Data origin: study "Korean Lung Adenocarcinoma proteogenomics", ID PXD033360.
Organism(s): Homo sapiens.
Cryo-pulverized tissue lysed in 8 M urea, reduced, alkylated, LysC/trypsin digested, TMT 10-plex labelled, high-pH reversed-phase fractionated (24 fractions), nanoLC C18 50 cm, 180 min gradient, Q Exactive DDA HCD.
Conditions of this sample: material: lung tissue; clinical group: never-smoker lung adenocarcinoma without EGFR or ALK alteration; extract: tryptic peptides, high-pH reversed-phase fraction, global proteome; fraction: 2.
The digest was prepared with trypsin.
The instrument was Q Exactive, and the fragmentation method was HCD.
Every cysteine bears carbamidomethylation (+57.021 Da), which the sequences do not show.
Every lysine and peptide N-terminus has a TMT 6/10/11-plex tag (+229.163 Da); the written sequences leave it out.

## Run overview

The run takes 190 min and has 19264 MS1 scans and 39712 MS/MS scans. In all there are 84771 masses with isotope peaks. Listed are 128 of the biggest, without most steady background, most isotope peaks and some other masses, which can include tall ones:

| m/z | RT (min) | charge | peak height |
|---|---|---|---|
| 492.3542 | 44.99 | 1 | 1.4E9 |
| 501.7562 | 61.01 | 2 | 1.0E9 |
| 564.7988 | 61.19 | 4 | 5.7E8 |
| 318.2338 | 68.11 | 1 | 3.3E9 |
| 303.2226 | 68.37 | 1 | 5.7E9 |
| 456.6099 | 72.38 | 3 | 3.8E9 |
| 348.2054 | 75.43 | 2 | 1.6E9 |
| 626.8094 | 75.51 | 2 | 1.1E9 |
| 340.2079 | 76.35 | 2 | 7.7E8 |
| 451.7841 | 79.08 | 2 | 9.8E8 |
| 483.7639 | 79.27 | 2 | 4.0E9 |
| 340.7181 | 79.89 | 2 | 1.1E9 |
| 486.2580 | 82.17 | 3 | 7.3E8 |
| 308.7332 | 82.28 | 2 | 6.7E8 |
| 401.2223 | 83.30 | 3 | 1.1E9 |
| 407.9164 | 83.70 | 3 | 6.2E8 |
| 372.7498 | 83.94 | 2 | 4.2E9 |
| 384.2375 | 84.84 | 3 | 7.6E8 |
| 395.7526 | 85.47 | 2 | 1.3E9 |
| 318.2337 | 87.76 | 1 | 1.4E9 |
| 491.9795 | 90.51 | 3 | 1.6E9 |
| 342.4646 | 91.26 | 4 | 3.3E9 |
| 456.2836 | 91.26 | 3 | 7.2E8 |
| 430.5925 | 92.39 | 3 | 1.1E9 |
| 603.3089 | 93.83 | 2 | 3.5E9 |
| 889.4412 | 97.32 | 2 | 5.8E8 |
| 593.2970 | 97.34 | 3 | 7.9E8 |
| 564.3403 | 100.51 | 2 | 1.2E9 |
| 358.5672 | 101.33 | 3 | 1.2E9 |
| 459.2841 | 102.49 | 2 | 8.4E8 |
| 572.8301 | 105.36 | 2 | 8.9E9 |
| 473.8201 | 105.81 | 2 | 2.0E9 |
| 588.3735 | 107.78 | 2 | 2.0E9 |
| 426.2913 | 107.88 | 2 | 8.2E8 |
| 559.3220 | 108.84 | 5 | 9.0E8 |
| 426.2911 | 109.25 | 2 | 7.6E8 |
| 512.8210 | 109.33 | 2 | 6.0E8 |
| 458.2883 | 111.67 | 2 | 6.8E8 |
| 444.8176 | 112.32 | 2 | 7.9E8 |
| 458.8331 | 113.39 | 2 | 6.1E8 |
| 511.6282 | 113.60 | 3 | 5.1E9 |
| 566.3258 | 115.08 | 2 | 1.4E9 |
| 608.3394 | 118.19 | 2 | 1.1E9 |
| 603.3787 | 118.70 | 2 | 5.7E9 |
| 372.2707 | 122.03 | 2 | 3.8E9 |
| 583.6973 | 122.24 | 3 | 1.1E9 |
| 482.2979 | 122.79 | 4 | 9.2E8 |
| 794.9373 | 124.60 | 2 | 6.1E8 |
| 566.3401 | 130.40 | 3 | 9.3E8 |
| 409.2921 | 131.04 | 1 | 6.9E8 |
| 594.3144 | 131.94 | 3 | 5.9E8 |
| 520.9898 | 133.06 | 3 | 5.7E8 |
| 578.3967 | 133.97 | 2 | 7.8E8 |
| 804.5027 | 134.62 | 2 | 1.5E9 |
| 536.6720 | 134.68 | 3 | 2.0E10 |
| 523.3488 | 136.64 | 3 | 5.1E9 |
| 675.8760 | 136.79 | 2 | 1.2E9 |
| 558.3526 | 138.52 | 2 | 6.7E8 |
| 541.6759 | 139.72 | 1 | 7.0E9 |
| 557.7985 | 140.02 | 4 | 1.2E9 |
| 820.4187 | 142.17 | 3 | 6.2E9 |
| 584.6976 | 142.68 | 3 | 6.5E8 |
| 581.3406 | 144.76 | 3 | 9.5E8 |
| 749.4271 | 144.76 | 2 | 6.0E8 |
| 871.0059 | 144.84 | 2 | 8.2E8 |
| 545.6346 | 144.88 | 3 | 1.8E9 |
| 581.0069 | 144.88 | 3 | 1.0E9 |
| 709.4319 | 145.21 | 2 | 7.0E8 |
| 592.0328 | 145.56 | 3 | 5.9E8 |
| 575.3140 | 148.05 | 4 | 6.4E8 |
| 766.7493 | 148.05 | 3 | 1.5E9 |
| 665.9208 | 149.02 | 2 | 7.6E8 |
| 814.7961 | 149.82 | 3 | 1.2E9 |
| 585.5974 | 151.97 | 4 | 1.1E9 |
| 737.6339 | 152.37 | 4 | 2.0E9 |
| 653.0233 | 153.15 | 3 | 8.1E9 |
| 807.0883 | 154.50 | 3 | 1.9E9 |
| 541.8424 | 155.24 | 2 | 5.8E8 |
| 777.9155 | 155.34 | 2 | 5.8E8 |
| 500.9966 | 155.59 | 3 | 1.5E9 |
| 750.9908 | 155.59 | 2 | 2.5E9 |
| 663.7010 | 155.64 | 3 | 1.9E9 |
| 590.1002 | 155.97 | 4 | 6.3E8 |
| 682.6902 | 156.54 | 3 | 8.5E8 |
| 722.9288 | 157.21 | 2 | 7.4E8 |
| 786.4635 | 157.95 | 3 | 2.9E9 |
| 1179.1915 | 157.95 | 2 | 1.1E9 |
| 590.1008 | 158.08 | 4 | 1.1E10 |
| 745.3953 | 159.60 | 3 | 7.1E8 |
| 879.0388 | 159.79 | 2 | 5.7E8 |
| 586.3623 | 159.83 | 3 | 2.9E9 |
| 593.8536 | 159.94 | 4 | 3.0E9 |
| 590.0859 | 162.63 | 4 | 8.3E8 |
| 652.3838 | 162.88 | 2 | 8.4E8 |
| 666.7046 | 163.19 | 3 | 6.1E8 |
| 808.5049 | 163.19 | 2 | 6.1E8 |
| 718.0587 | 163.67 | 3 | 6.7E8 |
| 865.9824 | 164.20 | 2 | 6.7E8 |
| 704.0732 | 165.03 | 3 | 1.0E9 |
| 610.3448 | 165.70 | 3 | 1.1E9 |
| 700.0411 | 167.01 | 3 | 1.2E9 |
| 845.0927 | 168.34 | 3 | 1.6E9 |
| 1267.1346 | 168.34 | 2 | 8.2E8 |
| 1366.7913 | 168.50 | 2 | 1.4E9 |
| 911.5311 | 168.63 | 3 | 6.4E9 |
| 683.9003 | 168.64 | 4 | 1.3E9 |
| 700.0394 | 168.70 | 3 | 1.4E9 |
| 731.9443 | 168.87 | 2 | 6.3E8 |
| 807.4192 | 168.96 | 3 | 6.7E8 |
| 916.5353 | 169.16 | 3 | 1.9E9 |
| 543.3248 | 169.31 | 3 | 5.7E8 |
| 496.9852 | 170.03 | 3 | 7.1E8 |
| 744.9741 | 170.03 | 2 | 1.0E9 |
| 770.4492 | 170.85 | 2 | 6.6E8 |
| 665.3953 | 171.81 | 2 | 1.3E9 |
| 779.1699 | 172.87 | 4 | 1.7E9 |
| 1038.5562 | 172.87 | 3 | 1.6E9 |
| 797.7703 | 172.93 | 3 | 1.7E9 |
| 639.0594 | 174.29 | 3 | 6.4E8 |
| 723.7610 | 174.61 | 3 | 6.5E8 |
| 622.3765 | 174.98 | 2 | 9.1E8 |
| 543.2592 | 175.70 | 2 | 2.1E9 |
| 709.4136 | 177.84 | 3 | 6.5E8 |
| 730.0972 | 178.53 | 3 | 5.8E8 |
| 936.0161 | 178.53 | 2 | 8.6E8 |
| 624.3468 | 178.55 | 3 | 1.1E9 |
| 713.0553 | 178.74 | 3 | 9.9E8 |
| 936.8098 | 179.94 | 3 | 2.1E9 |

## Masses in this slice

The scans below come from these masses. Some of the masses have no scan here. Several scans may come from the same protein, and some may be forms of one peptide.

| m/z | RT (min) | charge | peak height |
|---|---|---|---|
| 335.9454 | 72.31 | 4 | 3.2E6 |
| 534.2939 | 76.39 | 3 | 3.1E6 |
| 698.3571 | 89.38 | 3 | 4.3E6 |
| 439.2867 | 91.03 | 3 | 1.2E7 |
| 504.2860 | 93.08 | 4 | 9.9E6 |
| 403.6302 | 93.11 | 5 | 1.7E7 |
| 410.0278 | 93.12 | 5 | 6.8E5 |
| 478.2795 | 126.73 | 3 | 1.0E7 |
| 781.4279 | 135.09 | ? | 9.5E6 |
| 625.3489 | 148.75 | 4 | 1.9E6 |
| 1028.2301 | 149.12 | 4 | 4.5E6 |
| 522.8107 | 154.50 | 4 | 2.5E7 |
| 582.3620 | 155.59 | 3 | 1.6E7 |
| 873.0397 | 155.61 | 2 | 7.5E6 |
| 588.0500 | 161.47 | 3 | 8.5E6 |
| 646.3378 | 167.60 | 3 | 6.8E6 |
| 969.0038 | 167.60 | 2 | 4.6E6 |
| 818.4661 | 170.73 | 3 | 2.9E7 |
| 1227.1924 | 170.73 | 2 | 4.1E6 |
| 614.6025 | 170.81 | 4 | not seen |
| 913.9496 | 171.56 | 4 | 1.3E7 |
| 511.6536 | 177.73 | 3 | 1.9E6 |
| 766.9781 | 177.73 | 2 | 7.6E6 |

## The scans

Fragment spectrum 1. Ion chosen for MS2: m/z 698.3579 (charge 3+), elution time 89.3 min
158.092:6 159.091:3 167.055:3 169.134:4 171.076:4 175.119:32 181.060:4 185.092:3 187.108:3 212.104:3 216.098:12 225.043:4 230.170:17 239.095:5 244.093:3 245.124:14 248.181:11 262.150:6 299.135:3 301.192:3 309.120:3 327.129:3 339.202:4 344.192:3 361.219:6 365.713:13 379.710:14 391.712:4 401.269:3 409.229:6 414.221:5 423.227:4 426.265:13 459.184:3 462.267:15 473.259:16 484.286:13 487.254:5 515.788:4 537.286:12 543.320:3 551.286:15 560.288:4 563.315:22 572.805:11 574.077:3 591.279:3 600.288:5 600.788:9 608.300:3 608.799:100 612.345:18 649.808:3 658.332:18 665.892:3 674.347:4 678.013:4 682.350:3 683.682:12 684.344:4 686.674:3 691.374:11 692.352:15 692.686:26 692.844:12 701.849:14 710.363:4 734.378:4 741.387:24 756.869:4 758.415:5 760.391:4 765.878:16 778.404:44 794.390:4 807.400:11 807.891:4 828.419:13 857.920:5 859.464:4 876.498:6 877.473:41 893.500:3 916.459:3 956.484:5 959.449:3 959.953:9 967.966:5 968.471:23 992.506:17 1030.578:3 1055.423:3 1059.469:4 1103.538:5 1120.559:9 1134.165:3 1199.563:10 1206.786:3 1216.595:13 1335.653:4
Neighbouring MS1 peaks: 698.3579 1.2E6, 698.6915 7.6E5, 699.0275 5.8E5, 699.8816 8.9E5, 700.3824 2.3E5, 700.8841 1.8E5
Leading candidate: GRWESQQDVSQTTVSR
Chance of being right: 0.99
Competing matches: -
From: Kinesin-like protein KIF13B (KIF13B, Q9NQT8)
Peaks accounted for: [(175.119, "y(1)"), (262.150, "y(2)"), (361.219, "y(3)"), (462.267, "y(4)"), (563.315, "y(5)"), (691.374, "y(6)"), (778.404, "y(7)"), (877.473, "y(8)"), (992.506, "y(9)"), (1120.559, "y(10)"), (1335.653, "y(12)"), (758.415, "b(4)"), (379.710, "b(4)²⁺"), (423.227, "b(5)²⁺"), (487.254, "b(6)²⁺"), (551.286, "b(7)²⁺"), (1216.595, "b(8)"), (608.799, "b(8)²⁺"), (658.332, "b(9)²⁺"), (701.849, "b(10)²⁺"), (765.878, "b(11)²⁺"), (916.459, "b(14)²⁺"), (158.092, "y(1)-NH3"), (245.124, "y(2)-NH3"), (344.192, "y(3)-NH3"), (674.347, "y(6)-NH3"), (760.391, "y(7)-H2O"), (859.464, "y(8)-H2O"), (1103.538, "y(10)-NH3"), (426.265, "b(2)-NH3"), (612.345, "b(3)-NH3"), (741.387, "b(4)-NH3"), (828.419, "b(5)-NH3"), (414.221, "b(5)-H2O²⁺"), (956.484, "b(6)-NH3"), (1199.563, "b(8)-NH3"), (600.288, "b(8)-NH3²⁺"), (692.844, "b(10)-H2O²⁺"), (756.869, "b(11)-H2O²⁺"), (807.400, "b(12)-H2O²⁺"), (807.891, "b(12)-NH3²⁺"), (857.920, "b(13)-H2O²⁺"), (692.352, "p-H2O³⁺"), (692.686, "p-NH3³⁺"), (187.108, "int(VS)"), (216.098, "int(SQ)"), (244.093, "int(QD)"), (459.184, "int(SQQD)"), (159.091, "W immonium"), (230.170, "cleaved tag")]

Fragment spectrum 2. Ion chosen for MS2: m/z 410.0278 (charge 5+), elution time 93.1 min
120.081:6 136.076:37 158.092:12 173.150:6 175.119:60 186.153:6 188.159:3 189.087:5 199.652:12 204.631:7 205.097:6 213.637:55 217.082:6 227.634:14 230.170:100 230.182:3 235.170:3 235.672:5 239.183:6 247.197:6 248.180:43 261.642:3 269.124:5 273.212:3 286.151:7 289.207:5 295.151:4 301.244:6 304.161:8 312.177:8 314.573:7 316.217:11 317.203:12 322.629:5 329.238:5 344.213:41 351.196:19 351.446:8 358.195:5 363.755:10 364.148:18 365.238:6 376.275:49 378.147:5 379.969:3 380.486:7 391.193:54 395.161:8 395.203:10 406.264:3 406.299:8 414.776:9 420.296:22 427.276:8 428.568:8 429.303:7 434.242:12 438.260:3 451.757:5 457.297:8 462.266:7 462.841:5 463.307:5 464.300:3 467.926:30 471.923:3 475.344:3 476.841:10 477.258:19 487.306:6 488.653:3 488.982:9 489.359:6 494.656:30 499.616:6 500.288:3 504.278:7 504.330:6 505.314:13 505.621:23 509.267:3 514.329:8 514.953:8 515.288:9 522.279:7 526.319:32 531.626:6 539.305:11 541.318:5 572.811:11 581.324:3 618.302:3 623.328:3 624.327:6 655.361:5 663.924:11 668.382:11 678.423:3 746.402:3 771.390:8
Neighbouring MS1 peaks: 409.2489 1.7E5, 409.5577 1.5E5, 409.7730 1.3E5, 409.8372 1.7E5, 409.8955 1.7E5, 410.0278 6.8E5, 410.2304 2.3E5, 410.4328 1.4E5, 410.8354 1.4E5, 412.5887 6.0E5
Leading candidate: SHKW(diox)DRELISER
Chance of being right: 0.90
Competing matches: -
From: Hemopexin (HPX, P02790)
Peaks accounted for: [(175.119, "y(1)"), (304.161, "y(2)"), (391.193, "y(3)"), (504.278, "y(4)"), (746.402, "y(6)"), (451.757, "y(7)²⁺"), (509.267, "y(8)²⁺"), (618.302, "y(9)²⁺"), (531.626, "y(10)³⁺"), (317.203, "b(1)"), (227.634, "b(2)²⁺"), (406.264, "b(3)²⁺"), (572.811, "b(5)²⁺"), (434.242, "b(6)³⁺"), (477.258, "b(7)³⁺"), (514.953, "b(8)³⁺"), (158.092, "y(1)-NH3"), (286.151, "y(2)-H2O"), (289.207, "a(1)"), (230.170, "cleaved tag"), (515.288, "b(8)³⁺ M+1")]

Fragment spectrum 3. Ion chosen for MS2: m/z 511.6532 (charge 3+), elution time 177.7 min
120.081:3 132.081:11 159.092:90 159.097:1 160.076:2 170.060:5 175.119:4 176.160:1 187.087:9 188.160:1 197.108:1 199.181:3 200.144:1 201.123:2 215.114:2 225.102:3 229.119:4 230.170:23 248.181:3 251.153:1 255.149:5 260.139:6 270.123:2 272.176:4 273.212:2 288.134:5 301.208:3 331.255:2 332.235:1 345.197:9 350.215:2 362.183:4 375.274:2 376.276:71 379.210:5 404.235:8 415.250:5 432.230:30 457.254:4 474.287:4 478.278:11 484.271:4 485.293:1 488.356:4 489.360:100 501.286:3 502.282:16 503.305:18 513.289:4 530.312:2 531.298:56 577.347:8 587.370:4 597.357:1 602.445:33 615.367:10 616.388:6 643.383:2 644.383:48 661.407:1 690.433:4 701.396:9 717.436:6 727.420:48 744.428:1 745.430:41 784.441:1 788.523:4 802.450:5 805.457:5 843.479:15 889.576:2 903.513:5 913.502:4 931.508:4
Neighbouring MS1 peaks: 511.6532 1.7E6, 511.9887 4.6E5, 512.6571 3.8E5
Leading candidate: DSVLTWLLK
Chance of being right: 0.99
Competing matches: -
From: Kinesin-like protein KIF13B (KIF13B, Q9NQT8) (or a close relative)
Peaks accounted for: [(376.276, "y(1)"), (489.360, "y(2)"), (602.445, "y(3)"), (788.523, "y(4)"), (889.576, "y(5)"), (345.197, "b(1)"), (432.230, "b(2)"), (531.298, "b(3)"), (644.383, "b(4)"), (745.430, "b(5)"), (931.508, "b(6)"), (513.289, "b(3)-H2O"), (727.420, "b(5)-H2O"), (913.502, "b(6)-H2O"), (404.235, "a(2)"), (503.305, "a(3)"), (616.388, "a(4)"), (717.436, "a(5)"), (903.513, "a(6)"), (260.139, "int(TW-CO)"), (270.123, "int(TW-H2O)"), (288.134, "int(TW)"), (159.092, "W immonium"), (230.170, "cleaved tag")]

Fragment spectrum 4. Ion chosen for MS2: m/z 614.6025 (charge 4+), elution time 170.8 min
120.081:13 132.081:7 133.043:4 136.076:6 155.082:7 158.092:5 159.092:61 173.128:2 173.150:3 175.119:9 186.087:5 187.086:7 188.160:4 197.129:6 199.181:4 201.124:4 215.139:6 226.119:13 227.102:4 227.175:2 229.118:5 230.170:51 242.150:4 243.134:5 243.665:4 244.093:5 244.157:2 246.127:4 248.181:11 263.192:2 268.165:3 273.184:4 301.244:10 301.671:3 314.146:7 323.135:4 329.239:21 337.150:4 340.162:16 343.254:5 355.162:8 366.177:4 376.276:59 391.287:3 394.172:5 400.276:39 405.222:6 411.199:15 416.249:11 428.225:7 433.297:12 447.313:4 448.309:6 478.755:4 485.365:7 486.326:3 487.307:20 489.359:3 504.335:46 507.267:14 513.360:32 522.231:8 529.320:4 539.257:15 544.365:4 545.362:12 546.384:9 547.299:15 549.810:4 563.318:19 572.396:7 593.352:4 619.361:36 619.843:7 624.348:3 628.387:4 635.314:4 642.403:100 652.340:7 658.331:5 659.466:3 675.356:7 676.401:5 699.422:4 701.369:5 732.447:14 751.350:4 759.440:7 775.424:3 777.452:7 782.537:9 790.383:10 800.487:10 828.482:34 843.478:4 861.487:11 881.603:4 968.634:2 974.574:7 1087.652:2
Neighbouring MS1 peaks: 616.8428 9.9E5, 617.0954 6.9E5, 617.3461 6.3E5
Leading candidate: VAIEWPGANAQLLEIDQK at M+2
Chance of being right: 0.99
Competing matches: -
From: Engulfment and cell motility protein 2 (ELMO2, Q96JJ3)
Peaks accounted for: [(376.276, "y(1)"), (504.335, "y(2)"), (619.361, "y(3)"), (732.447, "y(4)"), (861.487, "y(5)"), (974.574, "y(6)"), (1087.652, "y(7)"), (329.239, "b(1)"), (400.276, "b(2)"), (513.360, "b(3)"), (642.403, "b(4)"), (828.482, "b(5)"), (486.326, "y(2)-H2O"), (487.307, "y(2)-NH3"), (244.157, "y(2)-NH3²⁺"), (301.671, "y(3)-NH3²⁺"), (843.478, "y(5)-H2O"), (301.244, "a(1)"), (485.365, "a(3)"), (800.487, "a(5)"), (155.082, "int(PG)"), (158.092, "int(AN-CO)"), (186.087, "int(AN)"), (199.181, "int(LL-CO)"), (201.124, "int(ID-CO)"), (215.139, "int(IE-CO)"), (226.119, "int(PGA)"), (227.175, "int(LL)"), (229.118, "int(ID)"), (242.150, "int(QL)"), (243.134, "int(IE)"), (244.093, "int(DQ)"), (314.146, "int(NAQ)"), (340.162, "int(PGAN)"), (411.199, "int(PGANA)"), (539.257, "int(PGANAQ)"), (159.092, "W immonium"), (230.170, "cleaved tag")]

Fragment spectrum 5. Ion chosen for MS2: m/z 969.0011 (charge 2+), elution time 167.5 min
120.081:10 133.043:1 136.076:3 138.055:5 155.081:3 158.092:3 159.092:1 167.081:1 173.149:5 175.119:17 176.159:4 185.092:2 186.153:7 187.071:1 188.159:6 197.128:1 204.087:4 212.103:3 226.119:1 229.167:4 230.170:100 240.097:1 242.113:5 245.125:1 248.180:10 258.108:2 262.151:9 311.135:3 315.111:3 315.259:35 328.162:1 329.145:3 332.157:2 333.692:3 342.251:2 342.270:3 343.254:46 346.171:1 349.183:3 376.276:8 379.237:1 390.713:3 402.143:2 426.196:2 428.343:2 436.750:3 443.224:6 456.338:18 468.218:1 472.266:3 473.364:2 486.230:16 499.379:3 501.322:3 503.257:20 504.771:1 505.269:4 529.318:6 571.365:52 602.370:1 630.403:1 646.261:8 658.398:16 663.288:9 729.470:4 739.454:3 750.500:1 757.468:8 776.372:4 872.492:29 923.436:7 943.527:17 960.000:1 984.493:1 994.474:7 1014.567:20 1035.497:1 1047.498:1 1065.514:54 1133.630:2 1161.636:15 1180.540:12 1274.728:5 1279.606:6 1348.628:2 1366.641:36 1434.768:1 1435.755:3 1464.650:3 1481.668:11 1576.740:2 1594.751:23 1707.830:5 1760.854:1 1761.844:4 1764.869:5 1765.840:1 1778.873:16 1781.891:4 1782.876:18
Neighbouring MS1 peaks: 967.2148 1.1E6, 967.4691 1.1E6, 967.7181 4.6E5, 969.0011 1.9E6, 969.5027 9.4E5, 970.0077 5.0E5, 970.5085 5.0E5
Leading candidate: ILDSVDAAFICPGSSR
Chance of being right: 0.99
Competing matches: -
From: Hemopexin (HPX, P02790)
Peaks accounted for: [(175.119, "y(1)"), (262.151, "y(2)"), (349.183, "y(3)"), (503.257, "y(5)"), (663.288, "y(6)"), (776.372, "y(7)"), (923.436, "y(8)"), (994.474, "y(9)"), (1065.514, "y(10)"), (1180.540, "y(11)"), (1279.606, "y(12)"), (1366.641, "y(13)"), (1481.668, "y(14)"), (1594.751, "y(15)"), (343.254, "b(1)"), (456.338, "b(2)"), (571.365, "b(3)"), (658.398, "b(4)"), (757.468, "b(5)"), (872.492, "b(6)"), (943.527, "b(7)"), (1014.567, "b(8)"), (1161.636, "b(9)"), (1274.728, "b(10)"), (158.092, "y(1)-NH3"), (245.125, "y(2)-NH3"), (332.157, "y(3)-NH3"), (486.230, "y(5)-NH3"), (646.261, "y(6)-NH3"), (1047.498, "y(10)-H2O"), (1348.628, "y(13)-H2O"), (1464.650, "y(14)-NH3"), (1576.740, "y(15)-H2O"), (739.454, "b(5)-H2O"), (315.259, "a(1)"), (428.343, "a(2)"), (630.403, "a(4)"), (729.470, "a(5)"), (960.000, "p-H2O²⁺"), (155.081, "int(PG)"), (187.071, "int(DA)"), (242.113, "int(PGS)"), (258.108, "int(DAA)"), (315.111, "int(CPG)"), (329.145, "int(PGSS)"), (402.143, "int(CPGS)"), (120.081, "F immonium"), (133.043, "C(cam) immonium"), (230.170, "cleaved tag")]

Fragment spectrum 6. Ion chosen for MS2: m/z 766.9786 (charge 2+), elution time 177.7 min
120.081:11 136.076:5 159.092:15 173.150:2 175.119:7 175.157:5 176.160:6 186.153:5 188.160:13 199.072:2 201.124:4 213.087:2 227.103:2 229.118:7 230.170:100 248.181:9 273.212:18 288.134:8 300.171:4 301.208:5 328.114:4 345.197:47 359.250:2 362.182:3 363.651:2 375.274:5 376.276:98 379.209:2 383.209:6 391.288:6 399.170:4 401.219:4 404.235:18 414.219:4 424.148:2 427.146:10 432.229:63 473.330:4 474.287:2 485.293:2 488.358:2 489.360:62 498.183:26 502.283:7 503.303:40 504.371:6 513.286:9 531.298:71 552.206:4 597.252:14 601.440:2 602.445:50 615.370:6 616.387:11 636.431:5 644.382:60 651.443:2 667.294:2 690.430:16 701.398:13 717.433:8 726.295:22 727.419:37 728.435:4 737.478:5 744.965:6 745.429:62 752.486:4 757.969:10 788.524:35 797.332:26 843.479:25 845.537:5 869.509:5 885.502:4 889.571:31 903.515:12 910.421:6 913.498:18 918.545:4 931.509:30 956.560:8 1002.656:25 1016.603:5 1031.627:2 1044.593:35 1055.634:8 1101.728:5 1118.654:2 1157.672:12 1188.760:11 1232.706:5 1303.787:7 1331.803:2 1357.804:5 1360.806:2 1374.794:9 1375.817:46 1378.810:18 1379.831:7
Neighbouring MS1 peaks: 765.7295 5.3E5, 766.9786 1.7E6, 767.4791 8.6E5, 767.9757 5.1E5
Same neutral mass as scan 3, at another charge and at about the same time. The peaks in common include scan 3's b(4), b(5), b(6), y(1), y(2), y(3), y(4) and y(5).
Leading candidate: DSVLTWLLK
Chance of being right: 0.99
Competing matches: -
From: Kinesin-like protein KIF13B (KIF13B, Q9NQT8) (or a close relative)
Peaks accounted for: [(376.276, "y(1)"), (489.360, "y(2)"), (602.445, "y(3)"), (788.524, "y(4)"), (889.571, "y(5)"), (1002.656, "y(6)"), (1101.728, "y(7)"), (1188.760, "y(8)"), (345.197, "b(1)"), (432.229, "b(2)"), (531.298, "b(3)"), (644.382, "b(4)"), (745.429, "b(5)"), (931.509, "b(6)"), (1044.593, "b(7)"), (1157.672, "b(8)"), (359.250, "y(1)-NH3"), (414.219, "b(2)-H2O"), (513.286, "b(3)-H2O"), (727.419, "b(5)-H2O"), (913.498, "b(6)-H2O"), (404.235, "a(2)"), (503.303, "a(3)"), (616.387, "a(4)"), (717.433, "a(5)"), (903.515, "a(6)"), (1016.603, "a(7)"), (757.969, "p-H2O²⁺"), (288.134, "int(TW)"), (300.171, "int(WL)"), (383.209, "int(LTW-H2O)"), (401.219, "int(LTW)"), (159.092, "W immonium"), (230.170, "cleaved tag")]

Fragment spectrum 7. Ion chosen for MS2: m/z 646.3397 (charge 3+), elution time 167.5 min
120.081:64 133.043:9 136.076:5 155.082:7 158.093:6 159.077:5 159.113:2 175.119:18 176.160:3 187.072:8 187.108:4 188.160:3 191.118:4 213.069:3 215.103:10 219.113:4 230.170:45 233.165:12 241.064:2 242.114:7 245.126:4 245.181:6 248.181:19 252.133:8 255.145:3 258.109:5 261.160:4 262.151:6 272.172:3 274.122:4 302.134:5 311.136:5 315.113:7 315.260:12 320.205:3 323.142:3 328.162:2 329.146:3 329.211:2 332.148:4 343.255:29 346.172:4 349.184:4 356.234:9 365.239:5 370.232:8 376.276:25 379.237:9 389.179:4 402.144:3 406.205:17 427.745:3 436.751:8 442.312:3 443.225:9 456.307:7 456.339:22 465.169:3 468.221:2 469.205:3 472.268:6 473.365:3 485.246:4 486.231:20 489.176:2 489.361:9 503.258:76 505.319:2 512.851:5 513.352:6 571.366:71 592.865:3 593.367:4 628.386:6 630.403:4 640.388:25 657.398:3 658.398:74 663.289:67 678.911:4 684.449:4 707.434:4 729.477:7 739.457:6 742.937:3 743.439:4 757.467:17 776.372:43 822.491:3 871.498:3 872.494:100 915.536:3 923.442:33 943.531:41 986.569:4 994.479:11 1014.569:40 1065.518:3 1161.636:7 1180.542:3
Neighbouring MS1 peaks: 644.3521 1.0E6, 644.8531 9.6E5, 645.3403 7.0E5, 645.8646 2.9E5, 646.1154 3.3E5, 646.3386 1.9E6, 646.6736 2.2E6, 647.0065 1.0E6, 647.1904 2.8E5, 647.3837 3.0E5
Same neutral mass as scan 5, in a different charge state and at about the same time. The peaks in common include scan 5's y(3), y(5), y(6), y(7), y(8), y(9), y(10) and y(11).
Leading candidate: ILDSVDAAFICPGSSR
Chance of being right: 0.99
Competing matches: -
From: Hemopexin (HPX, P02790)
Peaks accounted for: [(175.119, "y(1)"), (262.151, "y(2)"), (349.184, "y(3)"), (406.205, "y(4)"), (503.258, "y(5)"), (252.133, "y(5)²⁺"), (663.289, "y(6)"), (332.148, "y(6)²⁺"), (776.372, "y(7)"), (923.442, "y(8)"), (994.479, "y(9)"), (1065.518, "y(10)"), (1180.542, "y(11)"), (343.255, "b(1)"), (456.339, "b(2)"), (571.366, "b(3)"), (658.398, "b(4)"), (757.467, "b(5)"), (872.494, "b(6)"), (943.531, "b(7)"), (1014.569, "b(8)"), (1161.636, "b(9)"), (158.093, "y(1)-NH3"), (245.126, "y(2)-NH3"), (389.179, "y(4)-NH3"), (485.246, "y(5)-H2O"), (486.231, "y(5)-NH3"), (323.142, "y(6)-H2O²⁺"), (640.388, "b(4)-H2O"), (739.457, "b(5)-H2O"), (315.260, "a(1)"), (630.403, "a(4)"), (915.536, "a(7)"), (986.569, "a(8)"), (155.082, "int(PG)"), (159.077, "int(DA-CO)"), (159.113, "int(SV-CO)"), (187.072, "int(DA)"), (187.108, "int(SV)"), (191.118, "int(AF-CO)"), (215.103, "int(VD)"), (219.113, "int(AF)"), (233.165, "int(FI-CO)"), (242.114, "int(PGS)"), (258.109, "int(DAA)"), (261.160, "int(FI)"), (274.122, "int(IC)"), (302.134, "int(DSV)"), (315.113, "int(CPG)"), (329.146, "int(PGSS)"), (402.144, "int(CPGS)"), (120.081, "F immonium"), (133.043, "C(cam) immonium"), (230.170, "cleaved tag")]

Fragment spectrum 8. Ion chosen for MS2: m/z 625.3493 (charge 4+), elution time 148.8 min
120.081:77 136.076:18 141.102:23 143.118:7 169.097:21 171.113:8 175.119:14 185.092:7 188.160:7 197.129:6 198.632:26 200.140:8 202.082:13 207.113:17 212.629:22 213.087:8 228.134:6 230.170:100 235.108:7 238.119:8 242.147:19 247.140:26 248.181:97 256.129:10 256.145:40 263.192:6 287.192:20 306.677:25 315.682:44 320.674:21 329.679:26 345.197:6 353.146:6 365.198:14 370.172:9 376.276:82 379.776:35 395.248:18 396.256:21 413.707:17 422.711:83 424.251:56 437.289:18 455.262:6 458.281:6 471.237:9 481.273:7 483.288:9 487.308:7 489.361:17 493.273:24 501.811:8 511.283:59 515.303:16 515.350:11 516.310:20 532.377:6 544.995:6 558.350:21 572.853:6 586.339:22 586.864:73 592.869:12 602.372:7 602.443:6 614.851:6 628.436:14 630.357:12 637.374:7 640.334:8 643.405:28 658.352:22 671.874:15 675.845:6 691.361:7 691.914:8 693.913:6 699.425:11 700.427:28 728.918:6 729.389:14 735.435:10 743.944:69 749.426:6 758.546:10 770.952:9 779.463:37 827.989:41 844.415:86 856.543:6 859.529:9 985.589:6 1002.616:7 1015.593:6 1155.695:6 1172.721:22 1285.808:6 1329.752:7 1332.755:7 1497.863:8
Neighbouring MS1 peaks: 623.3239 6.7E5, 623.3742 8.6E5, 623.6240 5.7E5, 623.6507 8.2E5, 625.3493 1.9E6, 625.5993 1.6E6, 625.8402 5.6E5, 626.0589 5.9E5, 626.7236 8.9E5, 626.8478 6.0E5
Leading candidate: GHSFADPASNLGLEDIIRK
Chance of being right: 0.99
Competing matches: -
From: Nuclear receptor corepressor 1 (NCOR1, O75376)
Peaks accounted for: [(376.276, "y(1)"), (532.377, "y(2)"), (758.546, "y(4)"), (379.776, "y(4)²⁺"), (437.289, "y(5)²⁺"), (1002.616, "y(6)"), (501.811, "y(6)²⁺"), (558.350, "y(7)²⁺"), (1172.721, "y(8)"), (586.864, "y(8)²⁺"), (1285.808, "y(9)"), (643.405, "y(9)²⁺"), (700.427, "y(10)²⁺"), (743.944, "y(11)²⁺"), (779.463, "y(12)²⁺"), (827.989, "y(13)²⁺"), (287.192, "b(1)"), (424.251, "b(2)"), (212.629, "b(2)²⁺"), (511.283, "b(3)"), (256.145, "b(3)²⁺"), (658.352, "b(4)"), (329.679, "b(4)²⁺"), (729.389, "b(5)"), (365.198, "b(5)²⁺"), (844.415, "b(6)"), (422.711, "b(6)²⁺"), (471.237, "b(7)²⁺"), (515.350, "y(2)-NH3"), (628.436, "y(3)-NH3"), (856.543, "y(5)-NH3"), (985.589, "y(6)-NH3"), (1155.695, "y(8)-NH3"), (691.914, "y(10)-NH3²⁺"), (735.435, "y(11)-NH3²⁺"), (770.952, "y(12)-NH3²⁺"), (493.273, "b(3)-H2O"), (247.140, "b(3)-H2O²⁺"), (640.334, "b(4)-H2O"), (320.674, "b(4)-H2O²⁺"), (413.707, "b(6)-H2O²⁺"), (396.256, "a(2)"), (483.288, "a(3)"), (630.357, "a(4)"), (141.102, "int(PA-CO)"), (143.118, "int(LG-CO)"), (169.097, "int(PA)"), (171.113, "int(LG)"), (185.092, "int(DP-CO)"), (200.140, "int(NL-CO)"), (202.082, "int(SN)"), (207.113, "int(SF-CO)"), (213.087, "int(DP)"), (228.134, "int(NL)"), (235.108, "int(SF)"), (238.119, "int(PAS-H2O)"), (256.129, "int(PAS)"), (370.172, "int(PASN)"), (120.081, "F immonium"), (230.170, "cleaved tag")]

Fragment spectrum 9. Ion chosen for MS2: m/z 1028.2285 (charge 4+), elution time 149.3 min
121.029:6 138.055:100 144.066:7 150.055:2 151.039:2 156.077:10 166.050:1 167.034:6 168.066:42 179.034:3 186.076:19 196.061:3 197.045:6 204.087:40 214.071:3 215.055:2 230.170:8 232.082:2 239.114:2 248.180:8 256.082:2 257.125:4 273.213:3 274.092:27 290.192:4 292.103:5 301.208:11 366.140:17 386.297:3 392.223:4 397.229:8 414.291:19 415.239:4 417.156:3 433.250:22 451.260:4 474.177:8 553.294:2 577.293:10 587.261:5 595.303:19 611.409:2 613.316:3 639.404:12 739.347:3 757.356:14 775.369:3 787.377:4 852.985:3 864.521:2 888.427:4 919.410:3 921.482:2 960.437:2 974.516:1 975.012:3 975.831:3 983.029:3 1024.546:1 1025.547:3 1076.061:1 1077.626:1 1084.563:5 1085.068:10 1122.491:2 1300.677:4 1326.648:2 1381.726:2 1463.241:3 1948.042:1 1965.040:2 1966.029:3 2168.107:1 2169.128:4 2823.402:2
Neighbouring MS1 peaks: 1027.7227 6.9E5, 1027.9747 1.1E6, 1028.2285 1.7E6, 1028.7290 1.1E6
Leading candidate: ALPQPQNVTSLLGCTH with an N-glycan of about 2143 Da, composition not settled, taking the precursor as the M+2 isotope peak
Chance of being right: 0.90
Competing matches: -
From: Hemopexin (HPX, P02790)
Peaks accounted for: [(156.077, "y(1)"), (257.125, "y(2)"), (417.156, "y(3)"), (474.177, "y(4)"), (587.261, "y(5)"), (787.377, "y(7)"), (888.427, "y(8)"), (1326.648, "y(12)"), (301.208, "b(1)"), (414.291, "b(2)"), (639.404, "b(4)"), (864.521, "b(6)"), (1077.626, "b(8)"), (239.114, "y(2)-H2O"), (273.213, "a(1)"), (386.297, "a(2)"), (611.409, "a(4)"), (138.055, "HexNAc fragment oxonium"), (144.066, "HexNAc fragment oxonium"), (168.066, "HexNAc-2H2O oxonium"), (186.076, "HexNAc-H2O oxonium"), (204.087, "HexNAc oxonium"), (366.140, "HexHexNAc oxonium"), (983.029, "Y0²⁺"), (1084.563, "Y1²⁺"), (1965.040, "Y0"), (2168.107, "Y1"), (230.170, "cleaved tag"), (1085.068, "Y1²⁺ M+1"), (1966.029, "Y0 M+1")]

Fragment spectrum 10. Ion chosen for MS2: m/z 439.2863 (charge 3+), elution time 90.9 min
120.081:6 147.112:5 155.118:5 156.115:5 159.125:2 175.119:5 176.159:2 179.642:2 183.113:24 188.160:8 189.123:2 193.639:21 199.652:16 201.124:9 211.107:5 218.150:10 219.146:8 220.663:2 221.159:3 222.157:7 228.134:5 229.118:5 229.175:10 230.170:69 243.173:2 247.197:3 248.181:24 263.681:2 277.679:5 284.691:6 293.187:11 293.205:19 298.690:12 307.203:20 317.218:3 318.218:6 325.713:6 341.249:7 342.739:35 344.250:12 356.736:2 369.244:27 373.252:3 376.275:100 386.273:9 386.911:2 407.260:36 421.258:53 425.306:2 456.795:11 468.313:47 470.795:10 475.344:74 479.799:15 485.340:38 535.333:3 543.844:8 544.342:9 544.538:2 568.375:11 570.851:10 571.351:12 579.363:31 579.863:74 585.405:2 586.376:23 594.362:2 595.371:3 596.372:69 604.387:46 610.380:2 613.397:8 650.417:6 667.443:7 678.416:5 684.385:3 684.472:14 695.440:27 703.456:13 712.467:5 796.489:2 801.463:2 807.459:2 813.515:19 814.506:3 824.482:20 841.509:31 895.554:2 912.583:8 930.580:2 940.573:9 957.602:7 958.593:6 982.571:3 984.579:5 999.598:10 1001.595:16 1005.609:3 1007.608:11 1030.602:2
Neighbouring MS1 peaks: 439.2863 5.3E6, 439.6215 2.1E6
Leading candidate: RVQVEVK
Chance of being right: 0.99
Competing matches: -
From: Kinesin-like protein KIF13B (KIF13B, Q9NQT8)
Peaks accounted for: [(376.275, "y(1)"), (475.344, "y(2)"), (604.387, "y(3)"), (703.456, "y(4)"), (930.580, "y(6)"), (386.273, "b(1)"), (193.639, "b(1)²⁺"), (485.340, "b(2)"), (243.173, "b(2)²⁺"), (613.397, "b(3)"), (307.203, "b(3)²⁺"), (712.467, "b(4)"), (356.736, "b(4)²⁺"), (841.509, "b(5)"), (421.258, "b(5)²⁺"), (940.573, "b(6)"), (470.795, "b(6)²⁺"), (586.376, "y(3)-H2O"), (456.795, "y(6)-H2O²⁺"), (468.313, "b(2)-NH3"), (596.372, "b(3)-NH3"), (298.690, "b(3)-NH3²⁺"), (695.440, "b(4)-NH3"), (824.482, "b(5)-NH3"), (585.405, "a(3)"), (684.472, "a(4)"), (813.515, "a(5)"), (912.583, "a(6)"), (201.124, "int(VE-CO)"), (211.107, "int(VE-H2O)"), (228.134, "int(VQ)"), (229.118, "int(VE)"), (230.170, "cleaved tag")]

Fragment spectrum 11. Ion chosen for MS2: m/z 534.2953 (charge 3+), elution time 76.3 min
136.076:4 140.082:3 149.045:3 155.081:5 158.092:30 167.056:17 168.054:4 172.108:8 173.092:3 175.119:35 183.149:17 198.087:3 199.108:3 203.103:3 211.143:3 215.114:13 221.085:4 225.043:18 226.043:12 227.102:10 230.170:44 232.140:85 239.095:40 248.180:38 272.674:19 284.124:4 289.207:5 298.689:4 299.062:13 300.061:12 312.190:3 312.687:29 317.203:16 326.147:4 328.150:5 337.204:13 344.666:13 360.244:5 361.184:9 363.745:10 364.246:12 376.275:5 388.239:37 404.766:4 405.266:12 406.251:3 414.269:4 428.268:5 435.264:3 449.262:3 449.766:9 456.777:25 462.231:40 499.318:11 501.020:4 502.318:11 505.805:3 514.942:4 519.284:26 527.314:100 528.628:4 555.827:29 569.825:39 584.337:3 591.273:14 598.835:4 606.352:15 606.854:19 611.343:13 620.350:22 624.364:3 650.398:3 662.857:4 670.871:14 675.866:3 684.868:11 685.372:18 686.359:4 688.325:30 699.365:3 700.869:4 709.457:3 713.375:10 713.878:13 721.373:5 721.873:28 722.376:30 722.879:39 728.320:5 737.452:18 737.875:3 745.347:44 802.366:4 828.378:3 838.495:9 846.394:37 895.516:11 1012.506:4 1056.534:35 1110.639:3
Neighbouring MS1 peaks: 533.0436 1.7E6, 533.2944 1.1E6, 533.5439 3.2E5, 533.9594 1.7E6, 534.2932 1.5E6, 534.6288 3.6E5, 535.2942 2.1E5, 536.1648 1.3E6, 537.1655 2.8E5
Leading candidate: SARPLTGPETEGR at M+1
Chance of being right: 0.99
Competing matches: -
From: Rho guanine nucleotide exchange factor 17 (ARHGEF17, Q96PE2)
Peaks accounted for: [(175.119, "y(1)"), (232.140, "y(2)"), (361.184, "y(3)"), (462.231, "y(4)"), (591.273, "y(5)"), (688.325, "y(6)"), (344.666, "y(6)²⁺"), (745.347, "y(7)"), (846.394, "y(8)"), (1056.534, "y(10)"), (317.203, "b(1)"), (388.239, "b(2)"), (272.674, "b(3)²⁺"), (428.268, "b(6)²⁺"), (456.777, "b(7)²⁺"), (569.825, "b(9)²⁺"), (620.350, "b(10)²⁺"), (684.868, "b(11)²⁺"), (713.375, "b(12)²⁺"), (158.092, "y(1)-NH3"), (215.114, "y(2)-NH3"), (728.320, "y(7)-NH3"), (828.378, "y(8)-H2O"), (527.314, "b(3)-NH3"), (624.364, "b(4)-NH3"), (312.687, "b(4)-NH3²⁺"), (737.452, "b(5)-NH3"), (838.495, "b(6)-NH3"), (895.516, "b(7)-NH3"), (611.343, "b(10)-H2O²⁺"), (675.866, "b(11)-H2O²⁺"), (289.207, "a(1)"), (360.244, "a(2)"), (155.081, "int(GP)"), (183.149, "int(PL-CO)"), (199.108, "int(PE-CO)"), (211.143, "int(PL)"), (227.102, "int(PE)"), (284.124, "int(GPE)"), (312.190, "int(PLT)"), (328.150, "int(PET)"), (230.170, "cleaved tag"), (685.372, "b(11)²⁺ M+1"), (713.878, "b(12)²⁺ M+1")]

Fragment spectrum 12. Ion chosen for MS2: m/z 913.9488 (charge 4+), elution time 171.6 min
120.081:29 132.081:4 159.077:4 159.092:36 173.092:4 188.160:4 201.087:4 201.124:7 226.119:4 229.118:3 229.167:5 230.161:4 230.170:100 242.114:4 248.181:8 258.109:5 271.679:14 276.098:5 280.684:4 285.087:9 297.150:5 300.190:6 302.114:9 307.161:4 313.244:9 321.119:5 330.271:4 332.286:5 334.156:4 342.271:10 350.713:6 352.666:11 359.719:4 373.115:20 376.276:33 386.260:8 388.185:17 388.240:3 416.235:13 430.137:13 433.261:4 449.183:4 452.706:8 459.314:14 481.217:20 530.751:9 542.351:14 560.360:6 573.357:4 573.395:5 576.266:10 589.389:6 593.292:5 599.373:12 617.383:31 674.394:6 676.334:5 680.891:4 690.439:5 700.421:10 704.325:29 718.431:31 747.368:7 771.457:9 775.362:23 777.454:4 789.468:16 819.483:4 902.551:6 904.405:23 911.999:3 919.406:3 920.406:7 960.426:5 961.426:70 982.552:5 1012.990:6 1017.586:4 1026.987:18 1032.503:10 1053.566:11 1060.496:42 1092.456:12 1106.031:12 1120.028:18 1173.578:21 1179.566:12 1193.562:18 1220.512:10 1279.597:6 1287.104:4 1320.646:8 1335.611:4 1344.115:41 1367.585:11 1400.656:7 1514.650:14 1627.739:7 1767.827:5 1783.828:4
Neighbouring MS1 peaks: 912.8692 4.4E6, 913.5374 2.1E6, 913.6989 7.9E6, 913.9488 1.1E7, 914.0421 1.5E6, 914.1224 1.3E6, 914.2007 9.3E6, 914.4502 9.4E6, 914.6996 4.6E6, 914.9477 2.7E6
Leading candidate: GECQAEGVLFFQGDREWFWDLATGTM(ox)K
Chance of being right: 0.99
Competing matches: -
From: Hemopexin (HPX, P02790)
Peaks accounted for: [(376.276, "y(1)"), (416.235, "b(2)"), (576.266, "b(3)"), (704.325, "b(4)"), (775.362, "b(5)"), (904.405, "b(6)"), (961.426, "b(7)"), (1060.496, "b(8)"), (1173.578, "b(9)"), (1320.646, "b(10)"), (1767.827, "b(14)"), (1026.987, "b(16)²⁺"), (1120.028, "b(17)²⁺"), (1193.562, "b(18)²⁺"), (1344.115, "b(20)²⁺"), (1400.656, "b(21)²⁺"), (459.314, "y(2)-CH4SO"), (560.360, "y(3)-CH4SO"), (617.383, "y(4)-CH4SO"), (718.431, "y(5)-CH4SO"), (789.468, "y(6)-CH4SO"), (902.551, "y(7)-CH4SO"), (1017.586, "y(8)-CH4SO"), (1335.611, "b(20)-NH3²⁺"), (388.240, "a(2)"), (676.334, "a(4)"), (747.368, "a(5)"), (1032.503, "a(8)"), (258.109, "int(AEG)"), (449.183, "int(FWD)"), (120.081, "F immonium"), (159.092, "W immonium"), (230.170, "cleaved tag")]

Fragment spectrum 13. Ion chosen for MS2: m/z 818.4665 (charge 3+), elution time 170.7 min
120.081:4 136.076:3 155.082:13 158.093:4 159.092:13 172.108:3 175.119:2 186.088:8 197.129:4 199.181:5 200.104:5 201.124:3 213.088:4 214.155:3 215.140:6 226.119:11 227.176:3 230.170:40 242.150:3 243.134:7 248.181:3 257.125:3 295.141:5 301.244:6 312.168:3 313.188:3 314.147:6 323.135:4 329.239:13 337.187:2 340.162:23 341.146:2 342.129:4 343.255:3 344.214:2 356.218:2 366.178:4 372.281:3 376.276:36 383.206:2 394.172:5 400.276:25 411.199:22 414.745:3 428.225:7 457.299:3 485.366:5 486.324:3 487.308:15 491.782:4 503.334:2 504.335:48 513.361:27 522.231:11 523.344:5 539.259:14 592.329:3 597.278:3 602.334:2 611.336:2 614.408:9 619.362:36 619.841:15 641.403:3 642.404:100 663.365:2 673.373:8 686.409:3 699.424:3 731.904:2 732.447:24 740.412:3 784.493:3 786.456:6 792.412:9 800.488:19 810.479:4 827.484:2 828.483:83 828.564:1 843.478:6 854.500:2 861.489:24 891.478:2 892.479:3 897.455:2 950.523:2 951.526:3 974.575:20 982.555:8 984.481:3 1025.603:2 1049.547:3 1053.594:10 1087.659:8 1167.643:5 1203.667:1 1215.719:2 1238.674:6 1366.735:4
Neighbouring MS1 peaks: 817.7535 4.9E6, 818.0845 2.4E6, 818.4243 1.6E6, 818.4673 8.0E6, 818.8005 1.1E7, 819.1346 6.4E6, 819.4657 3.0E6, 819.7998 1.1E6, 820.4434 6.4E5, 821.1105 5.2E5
Leading candidate: VAIEWPGANAQLLEIDQK
Chance of being right: 0.99
Competing matches: -
From: Engulfment and cell motility protein 2 (ELMO2, Q96JJ3)
Peaks accounted for: [(376.276, "y(1)"), (504.335, "y(2)"), (619.362, "y(3)"), (732.447, "y(4)"), (861.489, "y(5)"), (974.575, "y(6)"), (1087.659, "y(7)"), (1215.719, "y(8)"), (329.239, "b(1)"), (400.276, "b(2)"), (513.361, "b(3)"), (642.404, "b(4)"), (828.483, "b(5)"), (982.555, "b(7)"), (1053.594, "b(8)"), (1167.643, "b(9)"), (1238.674, "b(10)"), (1366.735, "b(11)"), (486.324, "y(2)-H2O"), (487.308, "y(2)-NH3"), (602.334, "y(3)-NH3"), (843.478, "y(5)-H2O"), (810.479, "b(5)-H2O"), (301.244, "a(1)"), (372.281, "a(2)"), (485.366, "a(3)"), (614.408, "a(4)"), (800.488, "a(5)"), (1025.603, "a(8)"), (155.082, "int(PG)"), (158.093, "int(AN-CO)"), (172.108, "int(AQ-CO)"), (186.088, "int(AN)"), (199.181, "int(LL-CO)"), (200.104, "int(AQ)"), (214.155, "int(QL-CO)"), (215.140, "int(IE-CO)"), (226.119, "int(PGA)"), (227.176, "int(LL)"), (242.150, "int(QL)"), (243.134, "int(IE)"), (257.125, "int(ANA)"), (313.188, "int(AQL)"), (314.147, "int(NAQ)"), (340.162, "int(PGAN)"), (356.218, "int(LLE)"), (411.199, "int(PGANA)"), (539.259, "int(PGANAQ)"), (159.092, "W immonium"), (230.170, "cleaved tag")]
Likely co-fragmented peptide: NTFAEVTGLSPGVTYYFK, charge 3, m/z 818.11; its peaks: y(2) 523.344, b(3) 592.329, b(4) 663.365, y(3) 686.409, b(5) 792.412, b(6) 891.478, y(5) 950.523, b(8) 1049.547, y(8) 1203.667

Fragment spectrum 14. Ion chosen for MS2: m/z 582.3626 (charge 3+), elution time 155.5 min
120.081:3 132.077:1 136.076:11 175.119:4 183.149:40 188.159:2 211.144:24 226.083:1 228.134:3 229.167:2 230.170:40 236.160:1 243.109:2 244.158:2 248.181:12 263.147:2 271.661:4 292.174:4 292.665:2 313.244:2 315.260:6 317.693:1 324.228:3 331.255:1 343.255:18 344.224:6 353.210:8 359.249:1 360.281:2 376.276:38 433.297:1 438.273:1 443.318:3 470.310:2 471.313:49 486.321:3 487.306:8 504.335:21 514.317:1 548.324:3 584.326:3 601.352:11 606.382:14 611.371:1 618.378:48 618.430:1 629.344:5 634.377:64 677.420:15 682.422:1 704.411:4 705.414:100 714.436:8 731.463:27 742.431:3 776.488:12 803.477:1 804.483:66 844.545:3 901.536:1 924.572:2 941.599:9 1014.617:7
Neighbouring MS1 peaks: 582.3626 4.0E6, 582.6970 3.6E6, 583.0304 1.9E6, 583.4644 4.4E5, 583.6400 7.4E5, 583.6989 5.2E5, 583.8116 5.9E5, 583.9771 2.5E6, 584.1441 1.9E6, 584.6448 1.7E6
Leading candidate: LQYAVPIINQK
Chance of being right: 0.99
Competing matches: -
From: Kinesin-like protein KIF13B (KIF13B, Q9NQT8)
Peaks accounted for: [(376.276, "y(1)"), (504.335, "y(2)"), (618.378, "y(3)"), (731.463, "y(4)"), (844.545, "y(5)"), (941.599, "y(6)"), (343.255, "b(1)"), (471.313, "b(2)"), (634.377, "b(3)"), (705.414, "b(4)"), (804.483, "b(5)"), (901.536, "b(6)"), (1014.617, "b(7)"), (359.249, "y(1)-NH3"), (486.321, "y(2)-H2O"), (487.306, "y(2)-NH3"), (244.158, "y(2)-NH3²⁺"), (601.352, "y(3)-NH3"), (714.436, "y(4)-NH3"), (924.572, "y(6)-NH3"), (315.260, "a(1)"), (443.318, "a(2)"), (606.382, "a(3)"), (677.420, "a(4)"), (776.488, "a(5)"), (183.149, "int(PI-CO)"), (211.144, "int(PI)"), (228.134, "int(IN)"), (243.109, "int(NQ)"), (324.228, "int(PII)"), (438.273, "int(PIIN)"), (136.076, "Y immonium"), (230.170, "cleaved tag")]

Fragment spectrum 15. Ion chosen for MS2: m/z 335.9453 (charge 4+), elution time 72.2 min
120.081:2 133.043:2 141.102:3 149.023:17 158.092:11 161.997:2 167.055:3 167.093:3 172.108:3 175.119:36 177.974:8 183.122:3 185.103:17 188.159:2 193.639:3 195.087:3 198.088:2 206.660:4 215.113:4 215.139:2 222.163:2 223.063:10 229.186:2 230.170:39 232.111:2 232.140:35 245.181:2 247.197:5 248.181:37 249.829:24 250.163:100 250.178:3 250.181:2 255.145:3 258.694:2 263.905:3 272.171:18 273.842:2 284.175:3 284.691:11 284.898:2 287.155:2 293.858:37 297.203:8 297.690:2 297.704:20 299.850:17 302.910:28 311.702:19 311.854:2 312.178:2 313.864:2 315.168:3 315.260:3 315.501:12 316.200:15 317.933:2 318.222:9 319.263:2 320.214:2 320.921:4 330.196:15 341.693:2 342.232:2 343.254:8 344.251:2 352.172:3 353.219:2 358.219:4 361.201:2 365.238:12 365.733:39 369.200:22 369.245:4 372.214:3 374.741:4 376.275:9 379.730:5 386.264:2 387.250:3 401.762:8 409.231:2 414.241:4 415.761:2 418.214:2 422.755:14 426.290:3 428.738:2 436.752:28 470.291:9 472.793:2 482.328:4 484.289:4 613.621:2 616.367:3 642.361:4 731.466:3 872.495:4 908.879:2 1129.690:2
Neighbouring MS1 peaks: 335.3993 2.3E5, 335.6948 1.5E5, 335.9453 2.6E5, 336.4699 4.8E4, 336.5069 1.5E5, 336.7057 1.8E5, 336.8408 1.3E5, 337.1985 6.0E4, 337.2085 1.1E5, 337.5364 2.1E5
Leading candidate: RICVNVHGR at M+1
Chance of being right: 0.99
Competing matches: -
From: Kinesin-like protein KIF13B (KIF13B, Q9NQT8)
Peaks accounted for: [(175.119, "y(1)"), (232.140, "y(2)"), (369.200, "y(3)"), (185.103, "y(3)²⁺"), (193.639, "b(1)²⁺"), (250.181, "b(2)²⁺"), (330.196, "b(3)²⁺"), (379.730, "b(4)²⁺"), (872.495, "b(5)"), (436.752, "b(5)²⁺"), (158.092, "y(1)-NH3"), (215.113, "y(2)-NH3"), (352.172, "y(3)-NH3"), (482.328, "b(2)-NH3"), (642.361, "b(3)-NH3"), (133.043, "C(cam) immonium"), (230.170, "cleaved tag")]

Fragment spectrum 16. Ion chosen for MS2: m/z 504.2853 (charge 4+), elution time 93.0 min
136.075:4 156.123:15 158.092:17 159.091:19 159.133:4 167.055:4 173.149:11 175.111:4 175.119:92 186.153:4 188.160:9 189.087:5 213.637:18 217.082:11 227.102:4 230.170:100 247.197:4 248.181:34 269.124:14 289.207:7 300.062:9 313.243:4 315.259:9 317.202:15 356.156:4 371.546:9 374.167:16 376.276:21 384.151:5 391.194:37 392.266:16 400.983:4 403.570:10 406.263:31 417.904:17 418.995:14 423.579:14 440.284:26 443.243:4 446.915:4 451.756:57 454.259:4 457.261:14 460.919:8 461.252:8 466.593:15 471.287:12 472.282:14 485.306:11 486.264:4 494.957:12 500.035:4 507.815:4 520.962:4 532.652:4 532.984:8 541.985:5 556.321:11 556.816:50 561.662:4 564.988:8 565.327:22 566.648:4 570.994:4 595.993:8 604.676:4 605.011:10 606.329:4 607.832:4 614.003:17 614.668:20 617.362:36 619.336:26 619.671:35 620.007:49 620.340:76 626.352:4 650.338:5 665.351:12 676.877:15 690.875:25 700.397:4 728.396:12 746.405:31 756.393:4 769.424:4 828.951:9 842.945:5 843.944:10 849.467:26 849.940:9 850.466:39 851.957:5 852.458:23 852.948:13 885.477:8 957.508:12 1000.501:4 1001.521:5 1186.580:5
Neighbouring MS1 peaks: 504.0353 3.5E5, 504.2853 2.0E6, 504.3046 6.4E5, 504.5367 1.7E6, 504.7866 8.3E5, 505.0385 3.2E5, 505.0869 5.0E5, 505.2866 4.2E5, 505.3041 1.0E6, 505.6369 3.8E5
Against scan 2, the neutral mass is about 31.99 Da lighter. The peaks in common include that scan's b(1), b(3)²⁺, y(1), y(3), y(6) and y(7)²⁺. Shifted by that mass, divided by the ion's charge: that scan's b(5)²⁺ to 556.816, b(6)³⁺ to 423.579, b(7)³⁺ to 466.593, y(10)³⁺ to 520.962.
Leading candidate: SHKWDRELISER
Chance of being right: 0.99
Competing matches: -
From: Hemopexin (HPX, P02790)
Peaks accounted for: [(175.119, "y(1)"), (391.194, "y(3)"), (617.362, "y(5)"), (746.405, "y(6)"), (451.756, "y(7)²⁺"), (520.962, "y(10)³⁺"), (849.467, "y(11)²⁺"), (566.648, "y(11)³⁺"), (317.202, "b(1)"), (454.259, "b(2)"), (406.263, "b(3)²⁺"), (556.816, "b(5)²⁺"), (371.546, "b(5)³⁺"), (423.579, "b(6)³⁺"), (466.593, "b(7)³⁺"), (541.985, "b(9)³⁺"), (570.994, "b(10)³⁺"), (614.003, "b(11)³⁺"), (158.092, "y(1)-NH3"), (374.167, "y(3)-NH3"), (486.264, "y(4)-H2O"), (728.396, "y(6)-H2O"), (885.477, "y(7)-NH3"), (443.243, "y(7)-NH3²⁺"), (1000.501, "y(8)-NH3"), (1186.580, "y(9)-NH3"), (626.352, "b(6)-NH3²⁺"), (690.875, "b(7)-NH3²⁺"), (289.207, "a(1)"), (159.091, "W immonium"), (230.170, "cleaved tag")]

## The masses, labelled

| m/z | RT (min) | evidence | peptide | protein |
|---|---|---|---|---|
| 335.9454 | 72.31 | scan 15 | RICVNVHGR at M+1 | KIF13B |
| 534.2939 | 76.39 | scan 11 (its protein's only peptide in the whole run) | SARPLTGPETEGR at M+1 | ARHGEF17 (rests on one peptide) |
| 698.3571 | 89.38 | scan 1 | GRWESQQDVSQTTVSR | KIF13B |
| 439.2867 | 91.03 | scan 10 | RVQVEVK | KIF13B |
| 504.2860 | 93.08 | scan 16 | SHKWDRELISER | HPX |
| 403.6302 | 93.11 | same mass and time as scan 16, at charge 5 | SHKWDRELISER | HPX |
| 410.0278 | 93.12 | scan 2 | SHKW(diox)DRELISER | HPX |
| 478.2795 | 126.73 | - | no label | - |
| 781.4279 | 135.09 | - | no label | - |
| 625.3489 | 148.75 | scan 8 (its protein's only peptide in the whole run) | GHSFADPASNLGLEDIIRK | NCOR1 (rests on one peptide) |
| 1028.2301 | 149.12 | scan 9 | ALPQPQNVTSLLGCTH carrying about 2143 Da of N-glycan of unsettled composition, taking the precursor as the M+2 isotope peak | HPX |
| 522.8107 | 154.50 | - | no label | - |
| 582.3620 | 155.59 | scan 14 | LQYAVPIINQK | KIF13B |
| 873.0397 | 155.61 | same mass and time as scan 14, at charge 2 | LQYAVPIINQK | KIF13B |
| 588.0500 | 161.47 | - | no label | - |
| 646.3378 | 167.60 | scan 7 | ILDSVDAAFICPGSSR | HPX |
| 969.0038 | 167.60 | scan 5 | ILDSVDAAFICPGSSR | HPX |
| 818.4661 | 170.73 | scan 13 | VAIEWPGANAQLLEIDQK | ELMO2 |
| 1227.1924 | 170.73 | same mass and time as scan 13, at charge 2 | VAIEWPGANAQLLEIDQK | ELMO2 |
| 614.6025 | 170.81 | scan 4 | VAIEWPGANAQLLEIDQK at M+2 | ELMO2 |
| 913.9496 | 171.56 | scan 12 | GECQAEGVLFFQGDREWFWDLATGTM(ox)K | HPX |
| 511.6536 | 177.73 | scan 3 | DSVLTWLLK | KIF13B (or a close relative) |
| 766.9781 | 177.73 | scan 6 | DSVLTWLLK | KIF13B (or a close relative) |

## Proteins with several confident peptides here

- Scans 1, 3, 6, 10, 14 and 15: 5 peptides of Kinesin-like protein KIF13B (KIF13B, Q9NQT8). These scans cover residues 307-315, 816-826, 1030-1036, 1270-1278 and 1406-1421 of its 1826 residues. 1 of the peptides could also come from a close relative.
- Scans 2, 5, 7, 9, 12 and 16: 4 peptides of Hemopexin (HPX, P02790). These scans cover residues 78-89, 152-178, 356-371 and 447-462 of its 462 residues.